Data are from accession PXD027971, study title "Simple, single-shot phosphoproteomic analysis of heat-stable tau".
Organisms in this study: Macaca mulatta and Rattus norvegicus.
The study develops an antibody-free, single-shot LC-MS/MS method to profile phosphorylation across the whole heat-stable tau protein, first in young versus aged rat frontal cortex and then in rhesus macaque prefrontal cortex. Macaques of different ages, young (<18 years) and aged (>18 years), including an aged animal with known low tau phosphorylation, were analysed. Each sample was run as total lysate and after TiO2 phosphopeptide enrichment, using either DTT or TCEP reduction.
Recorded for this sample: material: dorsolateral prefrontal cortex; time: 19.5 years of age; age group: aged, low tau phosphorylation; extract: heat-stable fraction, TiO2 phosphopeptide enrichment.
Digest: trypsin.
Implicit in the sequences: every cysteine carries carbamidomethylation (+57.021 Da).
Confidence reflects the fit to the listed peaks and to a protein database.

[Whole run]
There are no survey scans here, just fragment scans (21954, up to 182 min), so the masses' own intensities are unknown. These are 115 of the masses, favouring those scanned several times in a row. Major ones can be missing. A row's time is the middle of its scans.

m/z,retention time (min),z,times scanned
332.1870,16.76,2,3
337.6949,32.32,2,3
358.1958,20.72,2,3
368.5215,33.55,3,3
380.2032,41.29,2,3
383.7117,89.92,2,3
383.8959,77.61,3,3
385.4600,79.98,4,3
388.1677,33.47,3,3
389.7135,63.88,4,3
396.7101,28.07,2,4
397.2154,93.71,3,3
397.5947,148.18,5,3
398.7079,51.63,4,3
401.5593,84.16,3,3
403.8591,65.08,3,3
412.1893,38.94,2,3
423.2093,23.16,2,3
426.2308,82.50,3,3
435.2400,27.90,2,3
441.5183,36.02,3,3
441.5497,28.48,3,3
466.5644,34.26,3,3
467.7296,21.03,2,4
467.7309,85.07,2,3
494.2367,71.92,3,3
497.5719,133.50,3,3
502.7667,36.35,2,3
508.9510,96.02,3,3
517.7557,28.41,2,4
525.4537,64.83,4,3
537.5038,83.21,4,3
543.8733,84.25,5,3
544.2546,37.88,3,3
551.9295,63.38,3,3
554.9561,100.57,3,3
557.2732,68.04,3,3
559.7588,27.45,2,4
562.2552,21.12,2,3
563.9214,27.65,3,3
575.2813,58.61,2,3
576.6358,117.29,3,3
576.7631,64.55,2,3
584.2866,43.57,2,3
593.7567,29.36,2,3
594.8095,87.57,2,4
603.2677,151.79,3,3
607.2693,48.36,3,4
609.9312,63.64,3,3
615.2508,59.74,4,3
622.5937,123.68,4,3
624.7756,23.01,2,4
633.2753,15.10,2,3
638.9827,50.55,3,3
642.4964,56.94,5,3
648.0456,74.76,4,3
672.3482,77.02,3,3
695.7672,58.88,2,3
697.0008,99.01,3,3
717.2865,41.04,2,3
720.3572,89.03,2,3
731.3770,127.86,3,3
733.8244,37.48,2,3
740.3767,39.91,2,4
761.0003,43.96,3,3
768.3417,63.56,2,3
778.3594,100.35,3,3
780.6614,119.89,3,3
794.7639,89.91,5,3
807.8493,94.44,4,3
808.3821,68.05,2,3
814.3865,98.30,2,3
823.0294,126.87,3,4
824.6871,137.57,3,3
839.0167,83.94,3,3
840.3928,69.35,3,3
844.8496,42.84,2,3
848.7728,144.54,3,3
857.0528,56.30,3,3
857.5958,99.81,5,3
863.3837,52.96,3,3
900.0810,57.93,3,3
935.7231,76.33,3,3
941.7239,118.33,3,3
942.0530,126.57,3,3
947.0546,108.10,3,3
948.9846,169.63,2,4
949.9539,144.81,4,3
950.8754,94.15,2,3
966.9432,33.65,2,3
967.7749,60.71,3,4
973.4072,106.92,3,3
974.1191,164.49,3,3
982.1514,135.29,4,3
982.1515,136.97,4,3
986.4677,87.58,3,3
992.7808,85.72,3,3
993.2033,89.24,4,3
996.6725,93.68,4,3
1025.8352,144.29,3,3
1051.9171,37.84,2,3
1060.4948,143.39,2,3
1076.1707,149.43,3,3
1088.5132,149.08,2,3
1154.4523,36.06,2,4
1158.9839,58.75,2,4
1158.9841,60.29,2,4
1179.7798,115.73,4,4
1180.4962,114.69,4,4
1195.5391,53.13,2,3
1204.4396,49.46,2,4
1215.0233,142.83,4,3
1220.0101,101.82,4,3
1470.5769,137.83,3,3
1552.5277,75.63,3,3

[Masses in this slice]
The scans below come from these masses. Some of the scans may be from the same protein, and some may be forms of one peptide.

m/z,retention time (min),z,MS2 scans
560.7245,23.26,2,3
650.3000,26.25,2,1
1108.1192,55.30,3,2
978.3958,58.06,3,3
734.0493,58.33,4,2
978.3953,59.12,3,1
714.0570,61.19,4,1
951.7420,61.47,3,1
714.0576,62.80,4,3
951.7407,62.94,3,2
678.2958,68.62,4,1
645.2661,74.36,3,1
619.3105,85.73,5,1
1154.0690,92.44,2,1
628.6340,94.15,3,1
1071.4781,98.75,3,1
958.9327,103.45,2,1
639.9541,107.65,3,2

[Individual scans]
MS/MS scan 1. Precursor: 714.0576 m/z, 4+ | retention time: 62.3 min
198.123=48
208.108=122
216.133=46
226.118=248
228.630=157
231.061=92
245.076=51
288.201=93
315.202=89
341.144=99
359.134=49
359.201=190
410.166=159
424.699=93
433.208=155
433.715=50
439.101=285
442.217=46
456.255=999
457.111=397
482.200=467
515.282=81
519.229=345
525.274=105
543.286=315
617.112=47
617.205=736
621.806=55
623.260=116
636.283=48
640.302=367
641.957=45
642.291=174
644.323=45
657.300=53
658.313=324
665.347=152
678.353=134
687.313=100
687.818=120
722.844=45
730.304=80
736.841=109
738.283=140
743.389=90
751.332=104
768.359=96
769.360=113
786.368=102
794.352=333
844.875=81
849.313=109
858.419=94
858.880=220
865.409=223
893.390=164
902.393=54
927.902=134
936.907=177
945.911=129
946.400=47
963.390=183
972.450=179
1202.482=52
Call: LGSKEEVDEDRDVDESSPQDS(ph)PPSR
Probability: 0.99
Fragment ions:
198.123 int. PQ-CO
216.133 int. SK
226.118 int. PQ
228.630 y4^2
245.076 int. DE
341.144 int. PQD
359.201 y3
433.208 y8-H3PO4^2
456.255 y4
482.200 y8^2
515.282 b5
525.274 y5-H3PO4
623.260 y5
640.302 y6-H3PO4
644.323 b6
687.313 b12^2
687.818 b12^2 13C
736.841 b13^2
738.283 y6
743.389 b7
768.359 y7-H3PO4
794.352 b14^2
849.313 y7-NH3
858.419 b8
858.880 b15^2
865.409 y8-H3PO4
893.390 b16-H2O^2
902.393 b16^2
936.907 b17-H2O^2
945.911 b17^2
963.390 y8

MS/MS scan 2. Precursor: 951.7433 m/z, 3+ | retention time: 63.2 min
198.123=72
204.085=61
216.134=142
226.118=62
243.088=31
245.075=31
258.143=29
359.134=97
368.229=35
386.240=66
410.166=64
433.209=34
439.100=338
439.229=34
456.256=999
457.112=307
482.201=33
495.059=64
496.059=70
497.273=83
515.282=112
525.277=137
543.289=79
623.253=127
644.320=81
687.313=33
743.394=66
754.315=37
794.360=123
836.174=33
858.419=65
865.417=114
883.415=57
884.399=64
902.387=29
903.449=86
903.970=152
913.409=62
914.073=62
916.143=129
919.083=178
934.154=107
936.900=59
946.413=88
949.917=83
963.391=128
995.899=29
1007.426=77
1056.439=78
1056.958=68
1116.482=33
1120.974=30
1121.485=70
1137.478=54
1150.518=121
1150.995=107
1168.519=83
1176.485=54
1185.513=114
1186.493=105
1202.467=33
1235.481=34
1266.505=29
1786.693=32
The same neutral mass as scan 1, at another charge. Shared peaks include that scan's b8, b12^2, b14^2, b16^2, y4, y5, y8 and y8^2.
Call: LGSKEEVDEDRDVDESSPQDS(ph)PPSR
Probability: 0.99
Fragment ions:
198.123 int. PQ-CO
216.134 int. SK
226.118 int. PQ
245.075 int. DE
258.143 b3
368.229 b4-H2O
386.240 b4
433.209 y8-H3PO4^2
439.229 y4-NH3
456.256 y4
482.201 y8^2
497.273 b5-H2O
515.282 b5
525.277 y5-H3PO4
623.253 y5
644.320 b6
687.313 b12^2
743.394 b7
794.360 b14^2
858.419 b8
865.417 y8-H3PO4
902.387 b16^2
919.083 p-H3PO4^3
936.900 b17-H2O^2
963.391 y8
1120.974 y20-H3PO4^2
1121.485 y20-H3PO4^2 13C
1168.519 y11-H3PO4
1185.513 y21-H3PO4^2
1266.505 y11

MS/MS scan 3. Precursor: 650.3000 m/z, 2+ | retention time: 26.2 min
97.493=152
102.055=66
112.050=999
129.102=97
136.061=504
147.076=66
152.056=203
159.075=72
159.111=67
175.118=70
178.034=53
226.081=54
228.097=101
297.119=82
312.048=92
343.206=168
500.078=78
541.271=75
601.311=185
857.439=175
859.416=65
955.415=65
Call: ASSVSTKES(ph)PAR
Probability: 0.85
Fragment ions:
102.055 imm. E
159.075 b2
175.118 y1
228.097 b3-H2O
343.206 y3
541.271 y5-H3PO4
601.311 p-H3PO4^2
857.439 y8-H3PO4
859.416 b9-H3PO4
955.415 y8

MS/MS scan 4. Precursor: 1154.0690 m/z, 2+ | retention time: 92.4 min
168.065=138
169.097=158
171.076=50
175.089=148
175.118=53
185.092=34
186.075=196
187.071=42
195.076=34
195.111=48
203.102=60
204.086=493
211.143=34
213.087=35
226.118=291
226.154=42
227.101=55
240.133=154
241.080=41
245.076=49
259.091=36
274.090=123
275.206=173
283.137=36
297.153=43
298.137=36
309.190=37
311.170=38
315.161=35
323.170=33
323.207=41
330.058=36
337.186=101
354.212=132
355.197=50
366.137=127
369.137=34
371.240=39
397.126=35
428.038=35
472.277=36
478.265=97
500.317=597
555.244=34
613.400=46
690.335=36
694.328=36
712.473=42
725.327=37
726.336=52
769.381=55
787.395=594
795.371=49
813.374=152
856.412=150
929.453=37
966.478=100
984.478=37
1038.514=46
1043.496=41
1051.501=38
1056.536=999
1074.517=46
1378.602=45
Call: none found

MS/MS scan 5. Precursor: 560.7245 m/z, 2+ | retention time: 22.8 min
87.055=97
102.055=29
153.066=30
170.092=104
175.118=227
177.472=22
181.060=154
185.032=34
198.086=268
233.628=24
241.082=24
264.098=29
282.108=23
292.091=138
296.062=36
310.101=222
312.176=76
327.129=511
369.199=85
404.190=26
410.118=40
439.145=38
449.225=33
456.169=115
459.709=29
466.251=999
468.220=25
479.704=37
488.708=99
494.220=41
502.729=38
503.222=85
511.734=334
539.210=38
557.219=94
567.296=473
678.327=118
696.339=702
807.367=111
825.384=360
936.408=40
Call: S(ph)QEETPGHR
Probability: 0.99
Fragment ions:
102.055 imm. E
175.118 y1
198.086 b2-H3PO4
233.628 y4^2
296.062 b2
312.176 y2
327.129 b3-H3PO4
369.199 y3
404.190 y7-H2O^2
449.225 y4-NH3
456.169 b4-H3PO4
466.251 y4
468.220 y8-H2O^2
511.734 p-H3PO4^2
557.219 b5-H3PO4
567.296 y5
678.327 y6-H2O
696.339 y6
807.367 y7-H2O
825.384 y7
936.408 y8-NH3

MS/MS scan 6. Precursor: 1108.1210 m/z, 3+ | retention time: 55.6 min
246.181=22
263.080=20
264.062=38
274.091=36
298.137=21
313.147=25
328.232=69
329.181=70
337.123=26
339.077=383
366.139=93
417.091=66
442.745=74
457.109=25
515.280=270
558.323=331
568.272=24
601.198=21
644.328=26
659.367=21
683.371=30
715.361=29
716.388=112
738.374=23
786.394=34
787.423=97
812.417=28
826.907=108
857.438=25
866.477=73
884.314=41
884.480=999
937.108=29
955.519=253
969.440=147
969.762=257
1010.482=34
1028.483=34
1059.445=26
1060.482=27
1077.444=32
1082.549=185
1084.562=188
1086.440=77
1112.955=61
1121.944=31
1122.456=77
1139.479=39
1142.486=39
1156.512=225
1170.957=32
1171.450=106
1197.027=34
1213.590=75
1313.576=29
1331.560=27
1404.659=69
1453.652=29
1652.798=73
Call: AKKPEEESES(ph)SEEGSES(ph)EEEAPAGTPSQVK
Probability: 0.20
Alternative assignments: AKKPEEESES(ph)SEEGS(ph)ESEEEAPAGTPSQVK [0.20]; AKKPEEESESS(ph)EEGSES(ph)EEEAPAGTPSQVK [0.15]; AKKPEEESESS(ph)EEGS(ph)ESEEEAPAGTPSQVK [0.15]
Localization is not certain.
Fragment ions, taking the likeliest candidate:
246.181 y2
298.137 int. EAP
313.147 int. PSQ
328.232 b3
442.745 y9^2
558.323 y5
659.367 y6
683.371 b6
716.388 y7
787.423 y8
812.417 b7
866.477 y9-H2O
884.480 y9
955.519 y10
1010.482 b9-H2O
1028.483 b9
1084.562 y11
1170.957 b21-H3PO4^2
1213.590 y12
1313.576 b12-H3PO4

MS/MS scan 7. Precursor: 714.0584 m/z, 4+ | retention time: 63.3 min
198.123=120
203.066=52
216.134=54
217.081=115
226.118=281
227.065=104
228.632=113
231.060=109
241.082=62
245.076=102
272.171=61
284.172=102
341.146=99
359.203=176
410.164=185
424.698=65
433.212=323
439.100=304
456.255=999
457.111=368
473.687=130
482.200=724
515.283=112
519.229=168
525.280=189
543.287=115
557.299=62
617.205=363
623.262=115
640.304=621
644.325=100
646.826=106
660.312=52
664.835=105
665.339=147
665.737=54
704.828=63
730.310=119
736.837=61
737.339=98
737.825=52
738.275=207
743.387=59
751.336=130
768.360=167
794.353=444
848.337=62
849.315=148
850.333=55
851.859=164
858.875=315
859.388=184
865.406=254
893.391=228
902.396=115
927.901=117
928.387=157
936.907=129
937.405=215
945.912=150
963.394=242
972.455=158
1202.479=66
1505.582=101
Same precursor as scan 1. Recurring here: scan 1's b17^2, y3, y4, y4^2, y5, y6, y8 and y8^2.
Call: LGSKEEVDEDRDVDESSPQDS(ph)PPSR
Probability: 0.99
Fragment ions:
198.123 int. PQ-CO
216.134 int. SK
217.081 int. ES
226.118 int. PQ
227.065 int. DE-H2O
228.632 y4^2
245.076 int. DE
341.146 int. PQD
359.203 y3
433.212 y8-H3PO4^2
456.255 y4
473.687 y8-NH3^2
482.200 y8^2
515.283 b5
525.280 y5-H3PO4
623.262 y5
640.304 y6-H3PO4
644.325 b6
736.837 b13^2
737.339 b13^2 13C
738.275 y6
743.387 b7
768.360 y7-H3PO4
794.353 b14^2
848.337 y7-H2O
849.315 y7-NH3
858.875 b15^2
865.406 y8-H3PO4
893.391 b16-H2O^2
902.396 b16^2
936.907 b17-H2O^2
937.405 b17-NH3^2
945.912 b17^2
963.394 y8

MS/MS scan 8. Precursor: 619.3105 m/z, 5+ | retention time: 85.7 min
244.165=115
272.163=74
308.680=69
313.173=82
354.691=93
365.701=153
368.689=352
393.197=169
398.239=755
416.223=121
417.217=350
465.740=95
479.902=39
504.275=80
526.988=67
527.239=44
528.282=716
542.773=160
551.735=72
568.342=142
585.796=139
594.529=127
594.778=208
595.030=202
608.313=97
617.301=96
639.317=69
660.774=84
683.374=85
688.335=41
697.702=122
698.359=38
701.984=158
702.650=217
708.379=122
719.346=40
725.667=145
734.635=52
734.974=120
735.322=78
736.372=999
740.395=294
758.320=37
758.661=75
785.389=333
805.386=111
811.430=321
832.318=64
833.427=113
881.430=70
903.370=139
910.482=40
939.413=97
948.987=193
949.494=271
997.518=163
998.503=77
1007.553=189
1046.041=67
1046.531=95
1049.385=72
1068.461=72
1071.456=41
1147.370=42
Call: APPGRPEAQPPPLS(ph)SEHKEPVAGDAVPGPK
Probability: 0.50
Alternative assignments: APPGRPEAQPPPLSS(ph)EHKEPVAGDAVPGPK [0.40]
Localization is not certain.
Fragment ions, taking the likeliest candidate:
244.165 y2
398.239 y4
504.275 y11^2
568.342 y6
608.313 int. PGRPEA
683.374 y7
688.335 b7-NH3
740.395 y8
811.430 y9
910.482 y10
948.987 y19-H3PO4^2
949.494 y19-H3PO4^2 13C
997.518 y20-H3PO4^2
1007.553 y11
1046.041 y21-H3PO4^2

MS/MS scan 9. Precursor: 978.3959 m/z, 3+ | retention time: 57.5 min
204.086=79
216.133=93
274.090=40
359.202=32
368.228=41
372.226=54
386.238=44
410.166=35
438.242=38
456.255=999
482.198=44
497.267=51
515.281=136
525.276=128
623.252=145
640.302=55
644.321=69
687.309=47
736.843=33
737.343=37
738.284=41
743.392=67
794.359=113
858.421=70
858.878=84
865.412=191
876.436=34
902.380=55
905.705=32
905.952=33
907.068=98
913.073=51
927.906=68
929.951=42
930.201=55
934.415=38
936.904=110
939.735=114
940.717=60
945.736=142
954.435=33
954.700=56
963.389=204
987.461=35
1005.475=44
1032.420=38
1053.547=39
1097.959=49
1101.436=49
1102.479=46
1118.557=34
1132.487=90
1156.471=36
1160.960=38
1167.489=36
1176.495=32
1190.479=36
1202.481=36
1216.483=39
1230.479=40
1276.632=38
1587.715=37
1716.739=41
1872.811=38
Compared with scan 2, the neutral mass is about 79.96 Da heavier. Shared peaks include scan 2's b7, b8, b12^2, b14^2, y4, y5, y8 and y8^2.
Call: LGSKEEVDEDRDVDESS(ph)PQDS(ph)PPSR
Probability: 0.98
Fragment ions:
216.133 int. SK
359.202 y3
368.228 b4-H2O
386.238 b4
438.242 y4-H2O
456.255 y4
482.198 y8^2
497.267 b5-H2O
515.281 b5
525.276 y5-H3PO4
623.252 y5
640.302 y6-H3PO4
644.321 b6
687.309 b12^2
736.843 b13^2
737.343 b13^2 13C
738.284 y6
743.392 b7
794.359 b14^2
858.421 b8
858.878 b15^2
865.412 y8-H3PO4
936.904 b17-H3PO4^2
945.736 p-H3PO4^3
963.389 y8
987.461 b9
1032.420 y9-H3PO4
1102.479 b10
1160.960 y20-H3PO4^2
1190.479 b21-H3PO4^2
1587.715 b14
1716.739 b15
1872.811 b17-H3PO4

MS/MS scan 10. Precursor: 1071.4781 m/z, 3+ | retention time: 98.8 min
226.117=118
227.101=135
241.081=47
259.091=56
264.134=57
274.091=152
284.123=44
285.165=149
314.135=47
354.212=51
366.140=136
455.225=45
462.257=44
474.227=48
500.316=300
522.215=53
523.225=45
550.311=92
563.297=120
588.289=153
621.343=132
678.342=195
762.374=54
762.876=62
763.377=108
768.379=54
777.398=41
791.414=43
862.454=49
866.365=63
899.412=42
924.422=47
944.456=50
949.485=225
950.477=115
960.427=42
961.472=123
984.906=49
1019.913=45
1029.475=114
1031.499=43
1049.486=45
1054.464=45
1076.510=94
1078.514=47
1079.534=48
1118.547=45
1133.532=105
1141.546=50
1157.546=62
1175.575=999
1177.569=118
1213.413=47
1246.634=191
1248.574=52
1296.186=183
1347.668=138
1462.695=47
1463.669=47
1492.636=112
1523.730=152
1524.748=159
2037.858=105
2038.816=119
Call: GARPPAAGPGEDGDEDEEDTAPESALDTSLDK
Probability: 0.90
Fragment ions:
226.117 int. AGP
227.101 int. PE
241.081 int. EE-H2O
259.091 int. EE
284.123 int. PGE
285.165 b3
314.135 int. PES
462.257 y4
550.311 b6
563.297 y5
588.289 y11^2
621.343 b7
678.342 y6
791.414 y7
862.454 y8
944.456 b11-NH3
949.485 y9
961.472 b11
1076.510 b12
1078.514 y10
1133.532 b13
1157.546 y11-H2O
1175.575 y11
1246.634 y12
1248.574 b14
1347.668 y13
1462.695 y14
1492.636 b16
2037.858 b21

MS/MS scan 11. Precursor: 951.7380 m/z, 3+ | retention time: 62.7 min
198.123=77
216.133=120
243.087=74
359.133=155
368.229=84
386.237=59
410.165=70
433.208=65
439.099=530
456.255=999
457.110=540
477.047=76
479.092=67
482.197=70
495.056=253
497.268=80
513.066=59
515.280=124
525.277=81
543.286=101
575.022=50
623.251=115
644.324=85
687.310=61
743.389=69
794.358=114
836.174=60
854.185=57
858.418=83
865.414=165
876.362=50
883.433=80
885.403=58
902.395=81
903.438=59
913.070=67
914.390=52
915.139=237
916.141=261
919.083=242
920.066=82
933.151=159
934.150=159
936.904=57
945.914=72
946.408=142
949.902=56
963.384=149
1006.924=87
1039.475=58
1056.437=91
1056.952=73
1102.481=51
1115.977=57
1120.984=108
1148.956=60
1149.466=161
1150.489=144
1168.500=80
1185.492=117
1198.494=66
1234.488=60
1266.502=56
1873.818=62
The same neutral mass as scan 1, in a different charge state and at about the same time. The peaks in common include scan 1's b12^2, b14^2, b16^2, b17^2, y4, y5, y8 and y8^2.
Call: LGSKEEVDEDRDVDESSPQDS(ph)PPSR
Probability: 0.99
Fragment ions:
198.123 int. SK-H2O
216.133 int. SK
368.229 b4-H2O
386.237 b4
433.208 y8-H3PO4^2
456.255 y4
482.197 y8^2
497.268 b5-H2O
515.280 b5
525.277 y5-H3PO4
623.251 y5
644.324 b6
687.310 b12^2
743.389 b7
794.358 b14^2
858.418 b8
865.414 y8-H3PO4
876.362 y15^2
902.395 b16^2
919.083 p-H3PO4^3
936.904 b17-H2O^2
945.914 b17^2
946.408 b17^2 13C
963.384 y8
1006.924 y18-H3PO4^2
1039.475 y10-H3PO4
1102.481 b10
1115.977 b20^2
1120.984 y20-H3PO4^2
1150.489 b21-H3PO4^2
1185.492 y21-H3PO4^2
1234.488 y21^2
1266.502 y11

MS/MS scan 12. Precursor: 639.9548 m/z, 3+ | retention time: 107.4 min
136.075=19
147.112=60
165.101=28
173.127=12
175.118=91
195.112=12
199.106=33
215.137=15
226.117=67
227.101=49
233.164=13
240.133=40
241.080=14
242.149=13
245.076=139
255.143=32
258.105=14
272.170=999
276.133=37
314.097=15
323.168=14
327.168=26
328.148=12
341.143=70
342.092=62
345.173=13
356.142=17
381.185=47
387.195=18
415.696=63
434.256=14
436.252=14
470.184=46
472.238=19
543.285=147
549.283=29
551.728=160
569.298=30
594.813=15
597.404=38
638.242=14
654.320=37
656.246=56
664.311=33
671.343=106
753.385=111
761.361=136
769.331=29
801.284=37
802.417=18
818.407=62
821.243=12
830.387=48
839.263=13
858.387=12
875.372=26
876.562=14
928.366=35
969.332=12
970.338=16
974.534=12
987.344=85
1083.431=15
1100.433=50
Call: N(deam)SEPQDEGELFQGVDPR
Probability: 0.95
Fragment ions:
175.118 y1
199.106 int. EP-CO
226.117 int. PQ
227.101 int. EP
245.076 int. DE
255.143 y2-NH3
272.170 y2
276.133 int. FQ
314.097 b3-H2O
327.168 y6-H2O^2
341.143 int. PQD
387.195 y3
470.184 int. EPQD
543.285 y5
654.320 y6-NH3
656.246 int. PQDEGE
671.343 y6
801.284 b7
818.407 y7
858.387 y15^2
969.332 b9-H2O
987.344 b9
1100.433 b10

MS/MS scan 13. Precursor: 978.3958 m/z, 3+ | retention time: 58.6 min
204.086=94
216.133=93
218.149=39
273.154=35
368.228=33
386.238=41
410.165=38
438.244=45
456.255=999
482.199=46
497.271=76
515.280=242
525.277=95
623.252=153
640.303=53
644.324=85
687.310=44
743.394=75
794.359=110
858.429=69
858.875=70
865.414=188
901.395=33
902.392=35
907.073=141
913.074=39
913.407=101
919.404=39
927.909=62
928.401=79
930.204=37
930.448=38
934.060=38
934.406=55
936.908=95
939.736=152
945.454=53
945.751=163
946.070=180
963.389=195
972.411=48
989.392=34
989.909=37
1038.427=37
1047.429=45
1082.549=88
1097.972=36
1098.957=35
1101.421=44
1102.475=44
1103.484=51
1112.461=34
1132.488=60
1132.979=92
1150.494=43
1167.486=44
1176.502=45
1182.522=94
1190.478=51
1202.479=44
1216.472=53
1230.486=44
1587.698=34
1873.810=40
Same precursor as scan 9. Shared peaks include that scan's b12^2, b14, b14^2, b15^2, y4, y5, y8 and y8^2.
Call: LGSKEEVDEDRDVDESS(ph)PQDS(ph)PPSR
Probability: 0.95
Fragment ions:
216.133 int. SK
273.154 int. GSK
368.228 b4-H2O
386.238 b4
438.244 y4-H2O
456.255 y4
482.199 y8^2
497.271 b5-H2O
515.280 b5
525.277 y5-H3PO4
623.252 y5
640.303 y6-H3PO4
644.324 b6
687.310 b12^2
743.394 b7
794.359 b14^2
858.875 b15^2
865.414 y8-H3PO4
902.392 b16^2
936.908 b17-H3PO4^2
963.389 y8
989.392 y17-H3PO4^2
1102.475 b10
1103.484 b10 13C
1190.478 b21-H3PO4^2
1587.698 b14

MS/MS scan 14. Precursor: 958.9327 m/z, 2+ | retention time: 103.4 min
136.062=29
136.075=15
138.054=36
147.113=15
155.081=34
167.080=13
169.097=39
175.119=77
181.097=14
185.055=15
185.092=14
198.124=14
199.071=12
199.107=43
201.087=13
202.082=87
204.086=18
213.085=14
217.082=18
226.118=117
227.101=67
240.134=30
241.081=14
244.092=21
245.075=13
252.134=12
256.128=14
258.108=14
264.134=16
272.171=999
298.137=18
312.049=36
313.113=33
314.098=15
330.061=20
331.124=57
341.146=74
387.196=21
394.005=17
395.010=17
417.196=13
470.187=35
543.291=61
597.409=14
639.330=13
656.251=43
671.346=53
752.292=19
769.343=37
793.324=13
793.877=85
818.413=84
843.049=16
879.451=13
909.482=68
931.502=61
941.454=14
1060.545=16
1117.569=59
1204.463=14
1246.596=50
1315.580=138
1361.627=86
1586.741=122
Relative to scan 12, this peptide measures about 0.99 Da lighter. Recurring here: scan 12's y1, y2, y3, y5, y6 and y7.
Call: NSEPQDEGELFQGVDPR
Probability: 0.99
Fragment ions:
175.119 y1
185.055 b2-NH3
185.092 int. DP-CO
198.124 int. PQ-CO
199.071 int. SE-H2O
199.107 int. EP-CO
202.082 b2
213.085 int. DP
217.082 int. SE
226.118 int. PQ
227.101 int. EP
244.092 int. QD
245.075 int. DE
272.171 y2
313.113 b3-H2O
314.098 b3-NH3
331.124 b3
341.146 int. PQD
387.196 y3
470.187 int. EPQD
543.291 y5
656.251 int. PQDEGE
671.346 y6
793.877 y14^2
818.413 y7
931.502 y8
1060.545 y9
1117.569 y10
1246.596 y11
1361.627 y12
1586.741 y14

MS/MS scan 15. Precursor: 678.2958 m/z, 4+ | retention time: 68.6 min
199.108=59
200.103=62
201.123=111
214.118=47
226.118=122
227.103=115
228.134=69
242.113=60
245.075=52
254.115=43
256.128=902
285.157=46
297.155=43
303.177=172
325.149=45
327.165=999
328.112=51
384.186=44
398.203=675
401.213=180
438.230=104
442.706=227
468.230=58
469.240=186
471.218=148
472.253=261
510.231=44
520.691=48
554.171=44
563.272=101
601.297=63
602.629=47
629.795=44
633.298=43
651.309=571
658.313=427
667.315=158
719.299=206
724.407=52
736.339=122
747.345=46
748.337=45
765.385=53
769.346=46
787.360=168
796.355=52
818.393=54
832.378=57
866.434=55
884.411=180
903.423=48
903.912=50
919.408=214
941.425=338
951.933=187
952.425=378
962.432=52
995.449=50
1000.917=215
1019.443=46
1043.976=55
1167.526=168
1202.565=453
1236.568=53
Call: (ac)-AAAAAAGPSPGSRPGDS(ph)PEGPEGEAPER
Probability: 0.85
Alternative assignments: (ac)-AAAAAAGPSPGS(ph)RPGDSPEGPEGEAPER [0.15]
Localization is not certain.
Fragment ions, taking the likeliest candidate:
199.108 int. PE-CO
200.103 int. AAG
214.118 int. AAA
226.118 int. AGP
227.103 int. PE
228.134 a3
242.113 int. GPS
256.128 b3
285.157 int. AAAA
297.155 int. AAGP
327.165 b4
384.186 y3-NH3
398.203 b5
401.213 y3
442.706 y8^2
469.240 b6
471.218 y9^2
472.253 y4
601.297 y5
658.313 y6
769.346 y7-H2O
787.360 y7
884.411 y8
941.425 y9
951.933 y19-H3PO4^2
995.449 y20-H3PO4^2
1000.917 y19^2
1043.976 y21-H3PO4^2
1167.526 y11

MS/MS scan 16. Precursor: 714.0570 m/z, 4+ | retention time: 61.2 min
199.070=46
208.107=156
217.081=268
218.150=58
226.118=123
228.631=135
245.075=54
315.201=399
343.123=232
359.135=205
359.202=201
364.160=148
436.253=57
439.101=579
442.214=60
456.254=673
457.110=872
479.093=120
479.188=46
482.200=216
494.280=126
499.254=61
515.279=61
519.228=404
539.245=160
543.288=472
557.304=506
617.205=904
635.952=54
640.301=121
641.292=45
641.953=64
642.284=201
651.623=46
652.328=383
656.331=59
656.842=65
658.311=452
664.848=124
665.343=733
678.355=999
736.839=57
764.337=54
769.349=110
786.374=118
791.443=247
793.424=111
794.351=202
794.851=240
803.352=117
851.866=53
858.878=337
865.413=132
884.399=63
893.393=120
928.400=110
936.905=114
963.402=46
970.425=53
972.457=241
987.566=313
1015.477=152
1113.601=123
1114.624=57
Same precursor as scan 1. A modification may sit on another residue here, which would move the fragments between the two sites. Recurring here: that scan's b5, b13^2, b14^2, b15^2, y3, y4 and y4^2.
Call: LGSKEEVDEDRDVDESS(ph)PQDSPPSR
Probability: 0.60
Alternative assignments: LGSKEEVDEDRDVDES(ph)SPQDSPPSR [0.30]
Localization is not certain.
Fragment ions, taking the likeliest candidate:
228.631 y4^2
359.202 y3
442.214 y8^2
456.254 y4
515.279 b5
543.288 y5
640.301 y6-H2O
641.292 y6-NH3
658.311 y6
736.839 b13^2
769.349 y7-NH3
786.374 y7
794.351 b14^2
794.851 b14^2 13C
858.878 b15^2
865.413 y8-H2O
893.393 b16-H2O^2
936.905 b17-H3PO4^2
970.425 b9-NH3

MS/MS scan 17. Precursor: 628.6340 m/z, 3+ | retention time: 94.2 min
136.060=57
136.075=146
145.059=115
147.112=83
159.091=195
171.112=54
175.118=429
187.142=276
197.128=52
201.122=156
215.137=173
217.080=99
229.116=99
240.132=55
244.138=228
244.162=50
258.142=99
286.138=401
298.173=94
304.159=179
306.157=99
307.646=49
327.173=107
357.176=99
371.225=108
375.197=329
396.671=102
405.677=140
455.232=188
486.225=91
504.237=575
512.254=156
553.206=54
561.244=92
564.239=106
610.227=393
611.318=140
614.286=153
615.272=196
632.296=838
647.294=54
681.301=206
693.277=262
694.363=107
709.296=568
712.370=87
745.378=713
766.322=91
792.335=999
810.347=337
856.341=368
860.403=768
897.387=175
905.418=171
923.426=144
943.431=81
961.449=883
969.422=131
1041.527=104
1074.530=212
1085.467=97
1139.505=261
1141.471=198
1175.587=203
Call: RST(ph)QGVTLTDLQEAER
Probability: 0.70
Alternative assignments: RS(ph)TQGVTLTDLQEAER [0.30]
Localization is not certain.
Fragment ions, taking the likeliest candidate:
175.118 y1
187.142 int. TL-CO
197.128 int. TL-H2O
201.122 int. VT
215.137 int. TL
217.080 int. TD
229.116 int. DL
240.132 int. GVT-H2O
244.138 b2
258.142 int. GVT
304.159 y2
307.646 y5-H2O^2
327.173 b3-H3PO4
357.176 int. DLQ
371.225 int. GVTL
375.197 y3
396.671 b7-H2O^2
405.677 b7^2
455.232 b4-H3PO4
486.225 y4-H2O
504.237 y4
512.254 b5-H3PO4
553.206 b4
561.244 b10-H2O^2
610.227 b5
611.318 b6-H3PO4
614.286 y5-H2O
615.272 y5-NH3
632.296 y5
681.301 a6
709.296 b6
712.370 b7-H3PO4
745.378 y6
792.335 b7-H2O
810.347 b7
860.403 y7
905.418 b8-H2O
923.426 b8
943.431 y8-H2O
961.449 y8
1041.527 b10-H3PO4
1074.530 y9
1139.505 b10
1175.587 y10

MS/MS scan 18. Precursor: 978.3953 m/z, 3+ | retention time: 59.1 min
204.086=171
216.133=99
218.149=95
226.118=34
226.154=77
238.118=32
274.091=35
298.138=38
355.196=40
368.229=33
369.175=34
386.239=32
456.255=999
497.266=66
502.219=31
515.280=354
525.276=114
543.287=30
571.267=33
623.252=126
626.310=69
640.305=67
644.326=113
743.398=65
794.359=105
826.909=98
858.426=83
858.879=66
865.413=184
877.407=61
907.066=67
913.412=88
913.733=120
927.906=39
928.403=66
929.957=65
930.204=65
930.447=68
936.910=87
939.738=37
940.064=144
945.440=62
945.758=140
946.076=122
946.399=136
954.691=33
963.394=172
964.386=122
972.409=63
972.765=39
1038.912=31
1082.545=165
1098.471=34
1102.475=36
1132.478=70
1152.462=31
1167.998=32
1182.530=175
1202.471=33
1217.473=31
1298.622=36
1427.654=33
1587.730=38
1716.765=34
Same precursor as scan 13. Recurring here: scan 13's b7, b10, b14, b14^2, b15^2, y4, y5 and y8.
Call: LGSKEEVDEDRDVDESS(ph)PQDS(ph)PPSR
Probability: 0.90
Alternative assignments: LGSKEEVDEDRDVDES(ph)SPQDS(ph)PPSR [0.05]
Localization is not certain.
Fragment ions, taking the likeliest candidate:
216.133 int. SK
226.118 int. PQ
368.229 b4-H2O
386.239 b4
456.255 y4
497.266 b5-H2O
515.280 b5
525.276 y5-H3PO4
623.252 y5
626.310 b6-H2O
640.305 y6-H3PO4
644.326 b6
743.398 b7
794.359 b14^2
858.426 b8
858.879 b15^2
865.413 y8-H3PO4
936.910 b17-H3PO4^2
963.394 y8
972.409 p-H2O^3
1098.471 b19^2
1102.475 b10
1587.730 b14
1716.765 b15

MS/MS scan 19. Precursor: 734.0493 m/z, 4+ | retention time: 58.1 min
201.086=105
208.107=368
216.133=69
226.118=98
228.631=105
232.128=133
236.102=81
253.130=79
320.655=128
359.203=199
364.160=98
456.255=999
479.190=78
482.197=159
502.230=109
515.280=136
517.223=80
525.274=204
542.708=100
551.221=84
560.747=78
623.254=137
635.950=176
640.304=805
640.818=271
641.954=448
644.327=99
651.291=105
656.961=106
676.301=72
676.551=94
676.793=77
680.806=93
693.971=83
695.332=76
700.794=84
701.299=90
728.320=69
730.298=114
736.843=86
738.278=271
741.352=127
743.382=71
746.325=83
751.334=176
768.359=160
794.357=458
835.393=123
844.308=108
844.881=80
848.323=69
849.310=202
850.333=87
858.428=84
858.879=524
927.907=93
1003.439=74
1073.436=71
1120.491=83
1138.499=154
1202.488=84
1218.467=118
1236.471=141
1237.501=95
The same neutral mass as scan 9, at another charge. The peaks in common include that scan's b13^2, b14^2, b15^2, y3, y4, y5, y6 and y8^2.
Call: LGSKEEVDEDRDVDESS(ph)PQDS(ph)PPSR
Probability: 0.65
Alternative assignments: LGSKEEVDEDRDVDES(ph)SPQDS(ph)PPSR [0.35]
Localization is not certain.
Fragment ions, taking the likeliest candidate:
216.133 int. SK
226.118 int. PQ
228.631 y4^2
320.655 y6-H3PO4^2
359.203 y3
456.255 y4
482.197 y8^2
515.280 b5
525.274 y5-H3PO4
623.254 y5
640.304 y6-H3PO4
644.327 b6
736.843 b13^2
738.278 y6
768.359 y7-H3PO4
794.357 b14^2
848.323 y7-H2O
849.310 y7-NH3
858.879 b15^2

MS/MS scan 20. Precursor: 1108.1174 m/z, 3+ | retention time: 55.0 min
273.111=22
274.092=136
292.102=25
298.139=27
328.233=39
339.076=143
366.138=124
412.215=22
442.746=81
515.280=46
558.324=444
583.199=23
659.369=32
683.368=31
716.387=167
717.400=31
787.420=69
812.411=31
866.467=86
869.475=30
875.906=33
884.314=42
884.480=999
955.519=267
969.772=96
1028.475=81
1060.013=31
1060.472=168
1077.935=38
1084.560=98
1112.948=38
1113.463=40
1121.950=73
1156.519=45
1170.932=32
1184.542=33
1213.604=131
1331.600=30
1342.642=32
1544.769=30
Call: AKKPEEESESSEEGS(ph)ES(ph)EEEAPAGTPSQVK
Probability: 0.30
Alternative assignments: AKKPEEESESS(ph)EEGS(ph)ESEEEAPAGTPSQVK [0.15]; AKKPEEESES(ph)SEEGS(ph)ESEEEAPAGTPSQVK [0.10]; AKKPEEESESS(ph)EEGSES(ph)EEEAPAGTPSQVK [0.10]
Localization is not certain.
Fragment ions, taking the likeliest candidate:
298.139 int. EAP
328.233 b3
412.215 int. PSQV
442.746 y9^2
558.324 y5
659.369 y6
683.368 b6
716.387 y7
787.420 y8
812.411 b7
866.467 y9-H2O
884.480 y9
955.519 y10
1028.475 b9
1084.560 y11
1170.932 b21-H3PO4^2
1184.542 b11-H2O
1213.604 y12
1331.600 b12
1342.642 y13

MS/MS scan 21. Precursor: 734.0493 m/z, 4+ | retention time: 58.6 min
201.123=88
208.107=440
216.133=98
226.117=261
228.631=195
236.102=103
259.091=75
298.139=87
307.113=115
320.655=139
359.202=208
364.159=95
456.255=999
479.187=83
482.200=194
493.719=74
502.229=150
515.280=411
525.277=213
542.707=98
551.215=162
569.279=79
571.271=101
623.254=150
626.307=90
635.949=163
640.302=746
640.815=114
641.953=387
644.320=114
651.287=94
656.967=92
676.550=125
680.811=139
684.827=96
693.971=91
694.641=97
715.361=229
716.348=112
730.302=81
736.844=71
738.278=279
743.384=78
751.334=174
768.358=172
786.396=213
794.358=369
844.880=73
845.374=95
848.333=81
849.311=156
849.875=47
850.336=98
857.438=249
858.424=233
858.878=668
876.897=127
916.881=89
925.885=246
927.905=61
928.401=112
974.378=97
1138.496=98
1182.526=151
Same neutral mass as scan 9, at another charge. Shared peaks include that scan's b13^2, b14^2, b15^2, y3, y4, y5, y6 and y8^2.
Call: LGSKEEVDEDRDVDESS(ph)PQDS(ph)PPSR
Probability: 0.60
Alternative assignments: LGSKEEVDEDRDVDES(ph)SPQDS(ph)PPSR [0.40]
Localization is not certain.
Fragment ions, taking the likeliest candidate:
216.133 int. SK
226.117 int. PQ
228.631 y4^2
259.091 int. EE
320.655 y6-H3PO4^2
359.202 y3
456.255 y4
482.200 y8^2
515.280 b5
525.277 y5-H3PO4
623.254 y5
626.307 b6-H2O
640.302 y6-H3PO4
644.320 b6
736.844 b13^2
738.278 y6
743.384 b7
768.358 y7-H3PO4
794.358 b14^2
848.333 y7-H2O
849.311 y7-NH3
849.875 b15-H2O^2
858.424 b8
858.878 b15^2

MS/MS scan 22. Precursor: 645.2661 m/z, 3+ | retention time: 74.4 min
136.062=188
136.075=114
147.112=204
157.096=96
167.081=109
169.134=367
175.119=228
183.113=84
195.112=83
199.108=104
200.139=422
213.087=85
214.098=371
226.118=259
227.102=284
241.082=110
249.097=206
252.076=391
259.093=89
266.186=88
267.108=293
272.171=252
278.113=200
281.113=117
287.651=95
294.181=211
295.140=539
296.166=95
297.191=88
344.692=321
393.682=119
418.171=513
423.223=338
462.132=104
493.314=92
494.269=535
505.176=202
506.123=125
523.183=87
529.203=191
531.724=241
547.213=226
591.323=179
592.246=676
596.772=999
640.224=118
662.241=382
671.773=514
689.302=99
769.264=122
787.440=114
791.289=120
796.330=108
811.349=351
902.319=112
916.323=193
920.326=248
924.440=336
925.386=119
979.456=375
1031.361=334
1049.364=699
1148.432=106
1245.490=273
Call: AKS(ph)PQPPVEEEDEHFD
Probability: 0.99
Fragment ions:
183.113 b2-NH3
195.112 int. PP
200.139 b2
226.118 int. PQ
241.082 int. EE-H2O
249.097 int. EH-H2O
259.093 int. EE
267.108 int. EH
281.113 y2
294.181 int. PPV
296.166 b6-H3PO4^2
344.692 b7-H3PO4^2
393.682 b7^2
418.171 y3
423.223 int. PPVE
494.269 b5-H3PO4
529.203 y4-H2O
547.213 y4
591.323 b6-H3PO4
592.246 b5
662.241 y5
671.773 y11^2
689.302 b6
787.440 b8-H3PO4
791.289 y6
902.319 y7-H2O
920.326 y7
1031.361 y8-H2O
1049.364 y8
1148.432 y9
1245.490 y10

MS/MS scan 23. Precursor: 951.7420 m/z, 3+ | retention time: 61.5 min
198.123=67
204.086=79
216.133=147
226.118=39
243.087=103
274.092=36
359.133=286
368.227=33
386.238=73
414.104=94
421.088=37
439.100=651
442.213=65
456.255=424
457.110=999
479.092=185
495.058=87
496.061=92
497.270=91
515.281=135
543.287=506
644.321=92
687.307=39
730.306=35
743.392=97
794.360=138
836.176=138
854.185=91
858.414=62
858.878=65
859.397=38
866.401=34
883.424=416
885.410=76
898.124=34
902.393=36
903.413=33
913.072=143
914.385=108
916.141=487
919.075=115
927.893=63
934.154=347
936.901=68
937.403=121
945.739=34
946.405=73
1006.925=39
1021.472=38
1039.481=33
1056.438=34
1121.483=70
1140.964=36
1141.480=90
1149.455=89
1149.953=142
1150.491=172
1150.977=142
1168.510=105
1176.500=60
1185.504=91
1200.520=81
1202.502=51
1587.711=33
Same neutral mass as scan 7, at another charge, but 2 min earlier. A modification may sit on another residue here, which would move the fragments between the two sites. Shared peaks include scan 7's b5, b6, b7, b14^2, b15^2, b16^2 and y4.
Call: LGSKEEVDEDRDVDESS(ph)PQDSPPSR
Probability: 0.98
Fragment ions:
368.227 b4-H2O
386.238 b4
442.213 y8^2
456.255 y4
497.270 b5-H2O
515.281 b5
543.287 y5
644.321 b6
687.307 b12^2
743.392 b7
794.360 b14^2
858.414 b8
858.878 b15^2
866.401 y8-NH3
883.424 y8
902.393 b16^2
919.075 p-H3PO4^3
936.901 b17-H3PO4^2
937.403 b17-H3PO4^2 13C
945.739 p-H2O^3
1006.925 y18-H3PO4^2
1039.481 y10-H3PO4
1150.491 b21-H3PO4^2
1168.510 y11-H3PO4
1185.504 y21-H3PO4^2
1587.711 b14

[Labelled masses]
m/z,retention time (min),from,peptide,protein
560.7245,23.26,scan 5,S(ph)QEETPGHR,VGF
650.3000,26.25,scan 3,ASSVSTKES(ph)PAR,TCOF1
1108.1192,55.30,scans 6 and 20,AKKPEEESESSEEGS(ph)ES(ph)EEEAPAGTPSQVK (only a guess),"TCOF1, if the peptide is right"
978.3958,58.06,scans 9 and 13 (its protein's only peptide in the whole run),LGSKEEVDEDRDVDESS(ph)PQDS(ph)PPSR,MAPT (rests on one peptide)
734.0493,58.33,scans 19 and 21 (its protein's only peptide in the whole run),LGSKEEVDEDRDVDESS(ph)PQDS(ph)PPSR (site uncertain),MAPT (rests on one peptide)
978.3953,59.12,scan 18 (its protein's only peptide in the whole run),LGSKEEVDEDRDVDESS(ph)PQDS(ph)PPSR (site uncertain),MAPT (rests on one peptide)
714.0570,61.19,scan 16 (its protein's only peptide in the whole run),LGSKEEVDEDRDVDESS(ph)PQDSPPSR (site uncertain),MAPT (rests on one peptide)
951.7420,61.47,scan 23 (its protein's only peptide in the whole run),LGSKEEVDEDRDVDESS(ph)PQDSPPSR,MAPT (rests on one peptide)
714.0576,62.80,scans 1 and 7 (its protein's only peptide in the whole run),LGSKEEVDEDRDVDESSPQDS(ph)PPSR,MAPT (rests on one peptide)
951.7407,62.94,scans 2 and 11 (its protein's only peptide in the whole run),LGSKEEVDEDRDVDESSPQDS(ph)PPSR,MAPT (rests on one peptide)
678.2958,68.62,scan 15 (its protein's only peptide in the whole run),(ac)-AAAAAAGPSPGSRPGDS(ph)PEGPEGEAPER (site uncertain),VPS51 (rests on one peptide)
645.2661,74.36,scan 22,AKS(ph)PQPPVEEEDEHFD,HNRNPU
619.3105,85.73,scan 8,APPGRPEAQPPPLS(ph)SEHKEPVAGDAVPGPK (site uncertain),VGF
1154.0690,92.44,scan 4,no label,-
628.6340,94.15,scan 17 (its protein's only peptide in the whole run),RST(ph)QGVTLTDLQEAER (site uncertain),PPP1R12B (rests on one peptide)
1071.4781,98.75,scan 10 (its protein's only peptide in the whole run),GARPPAAGPGEDGDEDEEDTAPESALDTSLDK,Inverted formin-2 (G7MWI4) (rests on one peptide)
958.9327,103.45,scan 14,NSEPQDEGELFQGVDPR,VGF
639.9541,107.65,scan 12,N(deam)SEPQDEGELFQGVDPR,VGF

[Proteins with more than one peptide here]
- Scans 5, 8, 12 and 14: 3 peptides of VGF nerve growth factor inducible (VGF, F6QHR1). These scans cover residues 23-52, 64-80 and 420-428 of its 615 residues.